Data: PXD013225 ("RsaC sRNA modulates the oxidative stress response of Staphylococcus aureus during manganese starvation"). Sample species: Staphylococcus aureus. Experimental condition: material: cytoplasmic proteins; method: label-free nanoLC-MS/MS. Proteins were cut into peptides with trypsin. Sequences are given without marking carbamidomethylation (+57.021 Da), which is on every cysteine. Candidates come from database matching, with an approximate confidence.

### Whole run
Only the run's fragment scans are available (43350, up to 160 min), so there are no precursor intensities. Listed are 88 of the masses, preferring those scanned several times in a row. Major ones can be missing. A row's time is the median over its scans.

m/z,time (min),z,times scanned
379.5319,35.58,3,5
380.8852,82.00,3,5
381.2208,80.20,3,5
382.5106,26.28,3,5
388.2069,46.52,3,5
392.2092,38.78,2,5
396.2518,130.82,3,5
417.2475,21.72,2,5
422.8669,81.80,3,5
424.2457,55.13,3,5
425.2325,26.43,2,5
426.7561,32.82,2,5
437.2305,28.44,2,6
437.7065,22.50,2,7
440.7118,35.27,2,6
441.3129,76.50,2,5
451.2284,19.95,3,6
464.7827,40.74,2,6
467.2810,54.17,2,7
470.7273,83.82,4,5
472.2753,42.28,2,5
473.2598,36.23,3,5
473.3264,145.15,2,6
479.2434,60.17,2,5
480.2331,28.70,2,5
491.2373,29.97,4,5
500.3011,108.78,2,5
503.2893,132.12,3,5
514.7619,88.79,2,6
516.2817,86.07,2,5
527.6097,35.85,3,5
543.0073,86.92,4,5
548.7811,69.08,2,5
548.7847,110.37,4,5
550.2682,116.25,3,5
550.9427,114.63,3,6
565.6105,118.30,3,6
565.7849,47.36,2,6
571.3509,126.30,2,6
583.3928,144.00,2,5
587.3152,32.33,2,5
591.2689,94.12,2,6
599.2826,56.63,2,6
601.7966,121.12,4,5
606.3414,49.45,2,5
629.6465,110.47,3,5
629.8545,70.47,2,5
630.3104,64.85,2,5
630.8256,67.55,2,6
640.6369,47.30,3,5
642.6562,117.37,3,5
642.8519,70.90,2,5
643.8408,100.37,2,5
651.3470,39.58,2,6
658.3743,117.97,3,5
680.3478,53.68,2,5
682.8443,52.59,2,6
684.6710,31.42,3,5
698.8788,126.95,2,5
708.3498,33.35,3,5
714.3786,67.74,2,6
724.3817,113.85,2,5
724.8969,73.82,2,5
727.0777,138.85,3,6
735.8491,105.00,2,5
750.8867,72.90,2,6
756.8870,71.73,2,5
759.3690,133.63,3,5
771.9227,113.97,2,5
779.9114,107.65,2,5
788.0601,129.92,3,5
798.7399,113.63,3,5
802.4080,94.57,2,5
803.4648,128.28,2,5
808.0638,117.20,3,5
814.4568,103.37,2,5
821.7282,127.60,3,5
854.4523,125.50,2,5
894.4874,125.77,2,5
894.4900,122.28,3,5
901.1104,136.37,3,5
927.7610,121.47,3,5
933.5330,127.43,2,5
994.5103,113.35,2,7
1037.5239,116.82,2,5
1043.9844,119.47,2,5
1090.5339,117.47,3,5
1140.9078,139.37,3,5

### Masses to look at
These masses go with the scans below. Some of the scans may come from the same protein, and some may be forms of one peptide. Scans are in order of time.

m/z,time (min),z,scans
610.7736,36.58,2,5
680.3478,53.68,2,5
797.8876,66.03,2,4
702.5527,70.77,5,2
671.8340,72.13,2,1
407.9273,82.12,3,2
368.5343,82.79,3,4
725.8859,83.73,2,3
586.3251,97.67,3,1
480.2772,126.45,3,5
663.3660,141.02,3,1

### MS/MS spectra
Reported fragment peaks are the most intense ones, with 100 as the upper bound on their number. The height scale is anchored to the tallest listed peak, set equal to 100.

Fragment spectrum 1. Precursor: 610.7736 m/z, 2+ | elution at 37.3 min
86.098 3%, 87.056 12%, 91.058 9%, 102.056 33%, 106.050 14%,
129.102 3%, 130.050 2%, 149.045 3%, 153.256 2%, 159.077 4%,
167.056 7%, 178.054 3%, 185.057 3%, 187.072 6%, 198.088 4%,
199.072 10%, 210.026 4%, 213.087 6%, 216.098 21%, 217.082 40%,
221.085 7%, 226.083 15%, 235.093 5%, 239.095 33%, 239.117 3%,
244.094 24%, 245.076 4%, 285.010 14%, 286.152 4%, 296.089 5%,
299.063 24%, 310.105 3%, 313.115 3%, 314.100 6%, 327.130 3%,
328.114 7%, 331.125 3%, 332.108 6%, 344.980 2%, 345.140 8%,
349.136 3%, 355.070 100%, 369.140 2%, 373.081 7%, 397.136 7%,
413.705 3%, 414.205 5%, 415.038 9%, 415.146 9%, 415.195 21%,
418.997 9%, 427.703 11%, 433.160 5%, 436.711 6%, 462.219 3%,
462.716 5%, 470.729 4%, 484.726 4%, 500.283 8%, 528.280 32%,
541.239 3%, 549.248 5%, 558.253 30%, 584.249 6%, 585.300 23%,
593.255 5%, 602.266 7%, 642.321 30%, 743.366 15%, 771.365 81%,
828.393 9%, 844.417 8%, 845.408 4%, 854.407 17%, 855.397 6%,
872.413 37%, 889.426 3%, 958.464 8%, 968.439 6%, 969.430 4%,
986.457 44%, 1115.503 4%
Ranked matches:
1. REELGGETNES - 99%
Protein: Large ribosomal subunit protein uL16 (rplP, Q99S28)
Fragment assignments: 86.098 [L/I immonium], 87.056 [N immonium], 102.056 [E immonium], 106.050 [y1], 159.077 [internal-GE-CO], 187.072 [internal-GE], 198.088 [internal-TN-H2O], 216.098 [internal-TN], 217.082 [y2-H2O], 226.083 [internal-NE-H2O], 235.093 [y2], 244.094 [internal-NE], 286.152 [b2], 327.130 [internal-ETN-H2O], 331.125 [y3-H2O], 332.108 [y3-NH3], 345.140 [internal-ETN], 349.136 [y3], 415.195 [b3], 427.703 [b8-H2O++], 433.160 [y4-NH3], 436.711 [b8++], 484.726 [b9-H2O++], 500.283 [a4], 528.280 [b4], 549.248 [b10-H2O++], 558.253 [b10++], 585.300 [b5], 602.266 [p-NH3++], 642.321 [b6], 743.366 [a7], 771.365 [b7], 844.417 [a8], 854.407 [b8-H2O], 872.413 [b8], 958.464 [a9], 968.439 [b9-H2O], 969.430 [b9-NH3], 986.457 [b9], 1115.503 [b10]

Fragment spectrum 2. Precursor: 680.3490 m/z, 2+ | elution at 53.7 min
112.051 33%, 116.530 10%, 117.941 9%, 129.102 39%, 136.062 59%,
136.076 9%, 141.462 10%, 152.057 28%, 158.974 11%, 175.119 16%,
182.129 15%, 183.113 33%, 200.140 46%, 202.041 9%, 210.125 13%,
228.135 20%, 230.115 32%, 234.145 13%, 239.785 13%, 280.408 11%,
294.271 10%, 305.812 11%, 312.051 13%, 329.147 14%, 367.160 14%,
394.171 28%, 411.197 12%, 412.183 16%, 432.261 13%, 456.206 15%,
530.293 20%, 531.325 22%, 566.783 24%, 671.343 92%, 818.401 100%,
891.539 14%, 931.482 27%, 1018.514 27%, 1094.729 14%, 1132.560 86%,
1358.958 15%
Ranked matches:
1. QVNSLGDDVKER - 99%
Protein: DUF697 domain-containing protein (TMSFP482_09680, A0A5S9C5Y4)
Fragment assignments: 175.119 [y1], 200.140 [a2], 210.125 [b2-H2O], 228.135 [b2], 411.197 [b4-H2O], 412.183 [b4-NH3], 432.261 [y3], 531.325 [y4], 566.783 [y10++], 671.343 [p-H2O++], 818.401 [y7], 931.482 [y8], 1018.514 [y9], 1132.560 [y10]

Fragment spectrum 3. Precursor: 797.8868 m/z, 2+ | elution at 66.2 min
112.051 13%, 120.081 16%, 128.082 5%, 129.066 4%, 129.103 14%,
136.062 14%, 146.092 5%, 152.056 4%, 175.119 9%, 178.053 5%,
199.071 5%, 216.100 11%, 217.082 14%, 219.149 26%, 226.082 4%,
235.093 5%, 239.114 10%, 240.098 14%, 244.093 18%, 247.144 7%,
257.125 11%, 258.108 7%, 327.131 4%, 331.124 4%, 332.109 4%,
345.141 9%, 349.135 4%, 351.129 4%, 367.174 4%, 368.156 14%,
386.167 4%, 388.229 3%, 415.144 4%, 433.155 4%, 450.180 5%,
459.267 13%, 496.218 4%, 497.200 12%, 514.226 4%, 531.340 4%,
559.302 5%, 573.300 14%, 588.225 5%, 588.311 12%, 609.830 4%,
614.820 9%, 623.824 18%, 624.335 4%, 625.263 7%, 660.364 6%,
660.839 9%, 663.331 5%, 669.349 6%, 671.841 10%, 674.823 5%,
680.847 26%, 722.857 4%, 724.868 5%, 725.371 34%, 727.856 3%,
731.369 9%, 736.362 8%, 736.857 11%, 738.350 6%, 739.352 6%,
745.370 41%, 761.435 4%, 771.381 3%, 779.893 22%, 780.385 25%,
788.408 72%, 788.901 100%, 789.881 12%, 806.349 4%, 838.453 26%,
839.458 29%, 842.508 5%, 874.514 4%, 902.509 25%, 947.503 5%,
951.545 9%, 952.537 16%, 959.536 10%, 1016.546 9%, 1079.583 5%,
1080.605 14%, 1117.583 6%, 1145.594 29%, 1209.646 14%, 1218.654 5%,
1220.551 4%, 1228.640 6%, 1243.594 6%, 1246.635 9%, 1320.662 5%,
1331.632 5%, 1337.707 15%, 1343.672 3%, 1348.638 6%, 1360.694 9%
Against scan 1, the neutral mass is about 374.23 Da heavier. Shared peaks include scan 1's y2 and y3. Moved by the same mass: scan 1's b4 to 902.509 (b7 here), b5 to 959.536 (b8 here), b6 to 1016.546 (b9 here), b7 to 1145.594 (b10 here), b8 to 1246.635 (b11 here).
Ranked matches:
1. FVKREELGGETNES - 99%
Protein: Large ribosomal subunit protein uL16 (rplP, Q99S28)
Fragment assignments: 120.081 [F immonium], 217.082 [y2-H2O], 219.149 [a2], 226.082 [internal-GGE-H2O], 235.093 [y2], 244.093 [internal-GGE], 247.144 [b2], 327.131 [internal-ETN-H2O], 331.124 [y3-H2O], 332.109 [y3-NH3], 345.141 [internal-ETN], 349.135 [y3], 433.155 [y4-NH3], 450.180 [y4], 531.340 [b4], 573.300 [b10++], 614.820 [b11-H2O++], 623.824 [b11++], 671.841 [b12-H2O++], 674.823 [y12++], 680.847 [b12++], 736.362 [b13-H2O++], 736.857 [b13-NH3++], 745.370 [b13++], 806.349 [y8], 874.514 [a7], 902.509 [b7], 959.536 [b8], 1016.546 [b9], 1145.594 [b10], 1218.654 [a11], 1220.551 [y11], 1228.640 [b11-H2O], 1246.635 [b11], 1331.632 [y12-NH3], 1343.672 [b12-NH3], 1348.638 [y12], 1360.694 [b12]
Probably mixed in: QQQEQIIHEANVR (2+, m/z 796.91): 175.119 [y1], 257.125 [b2], 388.229 [y3], 459.267 [y4], 514.226 [b4], 588.311 [y5], 725.371 [y6], 838.453 [y7]

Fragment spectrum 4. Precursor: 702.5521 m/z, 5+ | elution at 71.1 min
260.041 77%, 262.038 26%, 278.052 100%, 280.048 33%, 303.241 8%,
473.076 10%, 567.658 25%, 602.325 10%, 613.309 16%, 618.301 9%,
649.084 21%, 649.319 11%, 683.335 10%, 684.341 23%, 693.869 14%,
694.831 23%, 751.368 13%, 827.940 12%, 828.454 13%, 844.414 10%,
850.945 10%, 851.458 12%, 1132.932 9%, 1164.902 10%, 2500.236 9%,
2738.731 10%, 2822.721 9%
Ranked matches: no confident match

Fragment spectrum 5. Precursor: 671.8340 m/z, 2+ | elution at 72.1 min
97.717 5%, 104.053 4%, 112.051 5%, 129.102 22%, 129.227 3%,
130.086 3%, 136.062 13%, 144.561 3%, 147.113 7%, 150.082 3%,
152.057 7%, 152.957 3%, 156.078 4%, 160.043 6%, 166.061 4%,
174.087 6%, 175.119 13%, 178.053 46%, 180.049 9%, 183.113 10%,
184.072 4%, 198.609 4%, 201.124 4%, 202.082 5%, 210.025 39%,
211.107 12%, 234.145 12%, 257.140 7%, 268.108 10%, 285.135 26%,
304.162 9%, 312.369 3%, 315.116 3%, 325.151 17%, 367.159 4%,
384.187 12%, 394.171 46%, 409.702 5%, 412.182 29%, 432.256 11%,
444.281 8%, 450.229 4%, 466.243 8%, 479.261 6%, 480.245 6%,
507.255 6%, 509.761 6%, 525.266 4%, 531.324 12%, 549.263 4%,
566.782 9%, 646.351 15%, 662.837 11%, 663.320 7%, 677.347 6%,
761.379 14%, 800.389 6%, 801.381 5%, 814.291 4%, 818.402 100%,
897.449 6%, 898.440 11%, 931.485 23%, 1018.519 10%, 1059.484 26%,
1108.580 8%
Compared with scan 2, the neutral mass is about 17.03 Da lighter. Shared peaks include that scan's y1, y3, y4, y7, y8, y9 and y10++. Shifted by that mass: that scan's b2 to 211.107.
Ranked matches:
1. [Gln->pyro-Glu]-QVNSLGDDVKER - 99%
Protein: DUF697 domain-containing protein (TMSFP482_09680, A0A5S9C5Y4)
Fragment assignments: 174.087 [internal-NS-CO], 175.119 [y1], 183.113 [a2], 184.072 [internal-NS-H2O], 201.124 [internal-SL], 202.082 [internal-NS], 211.107 [b2], 304.162 [y2], 325.151 [b3], 384.187 [a4], 394.171 [b4-H2O], 409.702 [y7++], 412.182 [b4], 432.256 [y3], 466.243 [y8++], 507.255 [b5-H2O], 509.761 [y9++], 525.266 [b5], 531.324 [y4], 566.782 [y10++], 646.351 [y5], 663.320 [p-NH3++], 761.379 [y6], 800.389 [y7-H2O], 818.402 [y7], 931.485 [y8], 1018.519 [y9]

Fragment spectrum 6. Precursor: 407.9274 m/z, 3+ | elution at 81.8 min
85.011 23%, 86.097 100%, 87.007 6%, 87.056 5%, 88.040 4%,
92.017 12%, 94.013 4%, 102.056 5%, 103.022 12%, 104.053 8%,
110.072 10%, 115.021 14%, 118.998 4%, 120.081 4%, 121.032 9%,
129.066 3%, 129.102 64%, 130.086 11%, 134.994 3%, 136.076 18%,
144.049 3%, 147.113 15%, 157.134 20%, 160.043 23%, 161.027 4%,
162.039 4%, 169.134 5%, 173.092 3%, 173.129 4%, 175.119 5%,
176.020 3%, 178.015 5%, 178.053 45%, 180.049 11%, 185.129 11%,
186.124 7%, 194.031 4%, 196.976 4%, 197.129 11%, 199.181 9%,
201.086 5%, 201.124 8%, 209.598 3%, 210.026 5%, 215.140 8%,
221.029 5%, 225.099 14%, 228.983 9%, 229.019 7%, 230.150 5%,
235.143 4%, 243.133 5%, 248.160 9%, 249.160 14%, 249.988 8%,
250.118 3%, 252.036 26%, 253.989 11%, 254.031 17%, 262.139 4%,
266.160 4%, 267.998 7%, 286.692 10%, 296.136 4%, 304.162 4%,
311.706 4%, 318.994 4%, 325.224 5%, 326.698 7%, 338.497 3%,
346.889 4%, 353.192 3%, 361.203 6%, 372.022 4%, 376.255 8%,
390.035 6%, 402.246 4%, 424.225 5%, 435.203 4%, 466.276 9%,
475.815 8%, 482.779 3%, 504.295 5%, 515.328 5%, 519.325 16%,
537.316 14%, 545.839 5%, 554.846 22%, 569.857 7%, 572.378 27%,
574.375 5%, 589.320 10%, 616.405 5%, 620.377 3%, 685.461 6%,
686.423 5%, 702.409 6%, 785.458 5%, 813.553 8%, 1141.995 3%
Ranked matches:
1. LASHKLPVKTK - 99%
Protein: Large ribosomal subunit protein uL16 (rplP, Q99S28)
Fragment assignments: 86.097 [L/I immonium], 110.072 [H immonium], 129.102 [y1-H2O], 130.086 [y1-NH3], 147.113 [y1], 157.134 [a2], 185.129 [b2], 230.150 [y2-H2O], 248.160 [y2], 286.692 [y5++], 296.136 [internal-ASH], 325.224 [internal-PVK], 353.192 [internal-SHK], 376.255 [y3], 466.276 [internal-SHKL], 475.815 [y8++], 519.325 [y9++], 537.316 [b5], 545.839 [y10-H2O++], 554.846 [y10++], 572.378 [y5], 685.461 [y6], 813.553 [y7]

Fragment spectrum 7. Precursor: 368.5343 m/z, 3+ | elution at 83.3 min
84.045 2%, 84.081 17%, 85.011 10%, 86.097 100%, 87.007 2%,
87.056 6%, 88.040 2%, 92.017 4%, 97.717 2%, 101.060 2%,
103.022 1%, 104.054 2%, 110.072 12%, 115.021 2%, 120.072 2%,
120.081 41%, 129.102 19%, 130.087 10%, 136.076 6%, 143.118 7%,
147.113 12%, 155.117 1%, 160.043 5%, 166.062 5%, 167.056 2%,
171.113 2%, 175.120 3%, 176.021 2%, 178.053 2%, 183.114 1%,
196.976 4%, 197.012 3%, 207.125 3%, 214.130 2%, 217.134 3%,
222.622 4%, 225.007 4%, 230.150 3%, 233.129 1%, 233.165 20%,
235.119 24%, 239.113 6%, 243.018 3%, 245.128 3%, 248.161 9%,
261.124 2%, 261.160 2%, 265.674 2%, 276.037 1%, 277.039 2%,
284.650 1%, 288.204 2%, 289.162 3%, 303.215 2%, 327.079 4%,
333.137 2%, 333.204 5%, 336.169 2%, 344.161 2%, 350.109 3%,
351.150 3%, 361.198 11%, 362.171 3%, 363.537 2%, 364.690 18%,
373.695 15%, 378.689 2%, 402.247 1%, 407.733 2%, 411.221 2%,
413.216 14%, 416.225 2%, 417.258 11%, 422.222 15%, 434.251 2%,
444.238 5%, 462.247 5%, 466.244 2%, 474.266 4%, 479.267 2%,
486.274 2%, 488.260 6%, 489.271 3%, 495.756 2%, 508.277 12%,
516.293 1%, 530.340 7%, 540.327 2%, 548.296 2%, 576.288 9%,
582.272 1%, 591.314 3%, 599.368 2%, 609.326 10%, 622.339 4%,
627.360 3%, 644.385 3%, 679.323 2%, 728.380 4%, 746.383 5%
Ranked matches:
1. IFPHTPYTK - 99%
Protein: Large ribosomal subunit protein uL16 (rplP, Q99S28)
Fragment assignments: 84.081 [K-NH3 immonium], 86.097 [L/I immonium], 110.072 [H immonium], 120.081 [F immonium], 129.102 [y1-H2O], 130.087 [y1-NH3], 136.076 [Y immonium], 147.113 [y1], 207.125 [internal-PH-CO], 217.134 [internal-FP-CO], 230.150 [y2-H2O], 233.129 [internal-PY-CO], 233.165 [a2], 235.119 [internal-PH], 239.113 [internal-HT], 245.128 [internal-FP], 248.161 [y2], 261.124 [internal-PY], 261.160 [b2], 336.169 [internal-PHT], 344.161 [internal-TPY-H2O], 362.171 [internal-TPY], 364.690 [y6-H2O++], 373.695 [y6++], 411.221 [y3], 413.216 [y7-H2O++], 422.222 [y7++], 495.756 [y8++], 508.277 [y4], 591.314 [y5-H2O], 609.326 [y5], 728.380 [y6-H2O], 746.383 [y6]

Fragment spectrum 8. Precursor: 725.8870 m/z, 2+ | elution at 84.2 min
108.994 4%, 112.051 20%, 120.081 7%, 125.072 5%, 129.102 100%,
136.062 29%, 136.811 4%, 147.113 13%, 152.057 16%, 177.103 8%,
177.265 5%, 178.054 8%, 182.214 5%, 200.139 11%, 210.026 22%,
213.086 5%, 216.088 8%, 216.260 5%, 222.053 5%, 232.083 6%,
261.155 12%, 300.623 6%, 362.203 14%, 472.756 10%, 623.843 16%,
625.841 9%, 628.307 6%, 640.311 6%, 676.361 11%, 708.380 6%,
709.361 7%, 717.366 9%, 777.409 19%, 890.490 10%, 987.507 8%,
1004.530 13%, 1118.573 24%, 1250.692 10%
Ranked matches:
1. GFKNNLTSNLTNK - 99%
Protein: DUF697 domain-containing protein (TMSFP482_09680, A0A5S9C5Y4)
Fragment assignments: 120.081 [F immonium], 129.102 [y1-H2O], 147.113 [y1], 177.103 [a2], 261.155 [y2], 362.203 [y3], 623.843 [y11++], 676.361 [y6], 717.366 [p-NH3++], 777.409 [y7], 890.490 [y8], 987.507 [y9-NH3], 1004.530 [y9], 1118.573 [y10]

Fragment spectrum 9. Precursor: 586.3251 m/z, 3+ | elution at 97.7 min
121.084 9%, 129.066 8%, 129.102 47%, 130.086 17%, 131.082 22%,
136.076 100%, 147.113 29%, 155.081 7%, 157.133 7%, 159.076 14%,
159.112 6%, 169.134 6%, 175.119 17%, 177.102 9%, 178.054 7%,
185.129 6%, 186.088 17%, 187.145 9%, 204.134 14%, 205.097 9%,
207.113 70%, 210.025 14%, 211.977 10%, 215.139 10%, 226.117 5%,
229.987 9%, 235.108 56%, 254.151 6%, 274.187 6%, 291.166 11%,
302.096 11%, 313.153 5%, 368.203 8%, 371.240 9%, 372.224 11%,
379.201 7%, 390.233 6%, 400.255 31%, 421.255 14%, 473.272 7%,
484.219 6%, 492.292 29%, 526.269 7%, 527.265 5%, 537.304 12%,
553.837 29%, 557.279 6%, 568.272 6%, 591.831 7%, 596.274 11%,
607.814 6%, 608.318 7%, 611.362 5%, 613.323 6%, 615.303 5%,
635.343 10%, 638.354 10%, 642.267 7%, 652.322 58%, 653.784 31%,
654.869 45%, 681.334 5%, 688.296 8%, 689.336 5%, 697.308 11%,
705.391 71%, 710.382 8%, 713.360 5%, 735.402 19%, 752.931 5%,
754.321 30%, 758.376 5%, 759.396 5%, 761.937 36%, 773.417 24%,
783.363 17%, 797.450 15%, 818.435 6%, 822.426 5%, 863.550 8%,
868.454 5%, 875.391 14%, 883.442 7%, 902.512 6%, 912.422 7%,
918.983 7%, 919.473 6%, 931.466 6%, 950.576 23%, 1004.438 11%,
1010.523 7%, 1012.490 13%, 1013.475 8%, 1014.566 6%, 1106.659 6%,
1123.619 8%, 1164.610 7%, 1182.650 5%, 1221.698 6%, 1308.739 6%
Ranked matches:
1. YALTSDGVSPRPIPGVK - 99%
Protein: 2-oxoacid ferredoxin oxidoreductase subunit alpha (porA, A0A0D6HQE4)
Fragment assignments: 129.102 [y1-H2O], 130.086 [y1-NH3], 136.076 [Y immonium], 147.113 [y1], 207.113 [a2], 235.108 [b2], 254.151 [internal-PGV], 400.255 [y4], 553.837 [y11++], 611.362 [y12++], 654.869 [y13++], 705.391 [y14++], 752.931 [y15-H2O++], 761.937 [y15++], 797.450 [y16++], 863.550 [y8], 950.576 [y9], 1106.659 [y11], 1221.698 [y12], 1308.739 [y13]
Probably mixed in: FGDSVTTDHISPAGAIGKDTPAGK (4+, m/z 586.30): 204.134 [y2], 205.097 [b2], 372.224 [y4], 473.272 [y5], 773.417 [y8], 1014.566 [y11], 1182.650 [y13]

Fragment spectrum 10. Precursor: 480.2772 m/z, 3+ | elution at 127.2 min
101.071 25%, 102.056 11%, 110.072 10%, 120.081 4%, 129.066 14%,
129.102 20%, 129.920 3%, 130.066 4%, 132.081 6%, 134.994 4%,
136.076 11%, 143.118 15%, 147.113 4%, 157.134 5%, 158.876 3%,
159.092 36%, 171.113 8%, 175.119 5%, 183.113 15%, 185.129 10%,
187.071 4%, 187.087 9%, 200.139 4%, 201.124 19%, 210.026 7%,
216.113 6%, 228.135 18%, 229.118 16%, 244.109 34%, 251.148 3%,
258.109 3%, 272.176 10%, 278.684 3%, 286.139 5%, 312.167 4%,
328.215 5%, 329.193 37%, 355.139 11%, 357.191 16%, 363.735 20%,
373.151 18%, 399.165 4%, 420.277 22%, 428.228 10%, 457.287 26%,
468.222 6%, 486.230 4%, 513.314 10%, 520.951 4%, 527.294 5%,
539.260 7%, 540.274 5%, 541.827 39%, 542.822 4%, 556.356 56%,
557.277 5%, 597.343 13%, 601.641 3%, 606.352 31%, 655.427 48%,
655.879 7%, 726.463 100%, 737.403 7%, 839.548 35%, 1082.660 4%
Ranked matches:
1. GAVEGWIAVVKPGR - 99%
Protein: Large ribosomal subunit protein uL16 (rplP, Q99S28)
Fragment assignments: 101.071 [a2], 102.056 [E immonium], 129.066 [b2], 143.118 [internal-AV-CO], 157.134 [internal-IA-CO], 159.092 [W immonium], 171.113 [internal-AV], 175.119 [y1], 185.129 [internal-IA], 187.071 [internal-EG], 200.139 [a3], 201.124 [internal-VE-CO], 216.113 [internal-GW-CO], 228.135 [b3], 229.118 [internal-VE], 244.109 [internal-GW], 278.684 [y5++], 286.139 [internal-VEG], 312.167 [y3-NH3], 328.215 [y6++], 329.193 [y3], 355.139 [internal-EGW-H2O], 357.191 [internal-GWI], 363.735 [y7++], 373.151 [internal-EGW], 420.277 [y8++], 428.228 [internal-GWIA], 457.287 [y4], 513.314 [y9++], 541.827 [y10++], 556.356 [y5], 597.343 [y11-H2O++], 606.352 [y11++], 655.427 [y6], 655.879 [y12++], 726.463 [y7], 839.548 [y8], 1082.660 [y10]

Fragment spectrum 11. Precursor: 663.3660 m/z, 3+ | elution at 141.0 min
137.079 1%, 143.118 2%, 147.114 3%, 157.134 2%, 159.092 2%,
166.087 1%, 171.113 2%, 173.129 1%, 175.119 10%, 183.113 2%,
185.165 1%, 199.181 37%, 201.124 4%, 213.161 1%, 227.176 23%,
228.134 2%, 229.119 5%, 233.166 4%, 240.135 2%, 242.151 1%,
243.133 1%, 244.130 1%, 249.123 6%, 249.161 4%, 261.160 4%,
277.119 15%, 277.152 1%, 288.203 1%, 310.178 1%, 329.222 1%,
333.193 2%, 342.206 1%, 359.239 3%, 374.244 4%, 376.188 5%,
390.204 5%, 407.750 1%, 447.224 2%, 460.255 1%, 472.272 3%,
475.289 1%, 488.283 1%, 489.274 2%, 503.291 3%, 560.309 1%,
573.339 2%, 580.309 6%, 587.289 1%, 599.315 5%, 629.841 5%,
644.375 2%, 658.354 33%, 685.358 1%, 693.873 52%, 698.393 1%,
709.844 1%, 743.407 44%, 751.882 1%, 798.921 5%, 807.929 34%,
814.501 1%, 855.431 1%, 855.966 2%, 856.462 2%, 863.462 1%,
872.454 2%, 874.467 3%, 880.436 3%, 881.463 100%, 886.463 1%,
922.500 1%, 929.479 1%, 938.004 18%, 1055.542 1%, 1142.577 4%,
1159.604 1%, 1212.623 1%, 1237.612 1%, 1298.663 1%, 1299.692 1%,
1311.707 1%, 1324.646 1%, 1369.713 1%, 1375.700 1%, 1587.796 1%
Ranked matches:
1. ILFEVAGVSEEVAREALR - 99%
Protein: Large ribosomal subunit protein uL16 (rplP, Q99S28)
Fragment assignments: 143.118 [internal-VA-CO], 171.113 [internal-VA], 175.119 [y1], 199.181 [a2], 201.124 [internal-EV-CO], 227.176 [b2], 228.134 [internal-VAG], 229.119 [internal-EV], 233.166 [internal-LF-CO], 244.130 [internal-GVS], 249.123 [internal-FE-CO], 261.160 [internal-LF], 277.119 [internal-FE], 288.203 [y2], 359.239 [y3], 374.244 [b3], 376.188 [internal-FEV], 390.204 [internal-LFE], 407.750 [y7++], 447.224 [internal-FEVA], 472.272 [y8++], 475.289 [a4], 488.283 [y4], 489.274 [internal-LFEV], 503.291 [b4], 580.309 [y10++], 629.841 [y11++], 658.354 [y12++], 685.358 [y13-NH3++], 693.873 [y13++], 698.393 [y6-NH3], 743.407 [y14++], 798.921 [y15-H2O++], 807.929 [y15++], 872.454 [y16-H2O++], 881.463 [y16++], 938.004 [y17++], 1055.542 [y9-NH3], 1142.577 [y10-NH3], 1159.604 [y10], 1298.663 [y12-NH3], 1369.713 [y13-NH3]

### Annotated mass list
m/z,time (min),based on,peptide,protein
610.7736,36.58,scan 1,REELGGETNES,rplP
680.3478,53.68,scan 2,QVNSLGDDVKER,DUF697 domain-containing protein (A0A5S9C5Y4)
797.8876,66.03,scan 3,FVKREELGGETNES,rplP
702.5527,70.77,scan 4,unlabelled,-
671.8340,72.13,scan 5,[Gln->pyro-Glu]-QVNSLGDDVKER,DUF697 domain-containing protein (A0A5S9C5Y4)
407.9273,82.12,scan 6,LASHKLPVKTK,rplP
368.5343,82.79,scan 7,IFPHTPYTK,rplP
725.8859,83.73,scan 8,GFKNNLTSNLTNK,DUF697 domain-containing protein (A0A5S9C5Y4)
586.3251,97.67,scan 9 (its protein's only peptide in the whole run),YALTSDGVSPRPIPGVK,porA (rests on one peptide)
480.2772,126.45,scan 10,GAVEGWIAVVKPGR,rplP
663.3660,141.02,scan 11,ILFEVAGVSEEVAREALR,rplP

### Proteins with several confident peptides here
- Scans 1, 3, 6, 7, 10 and 11: 6 peptides of Large ribosomal subunit protein uL16 (rplP, Q99S28). These scans cover residues 68-76 and 88-144 of its 144 residues.
- Scans 2, 5 and 8: 2 peptides of DUF697 domain-containing protein (TMSFP482_09680, A0A5S9C5Y4). These scans cover residues 2-14 and 93-104 of its 180 residues.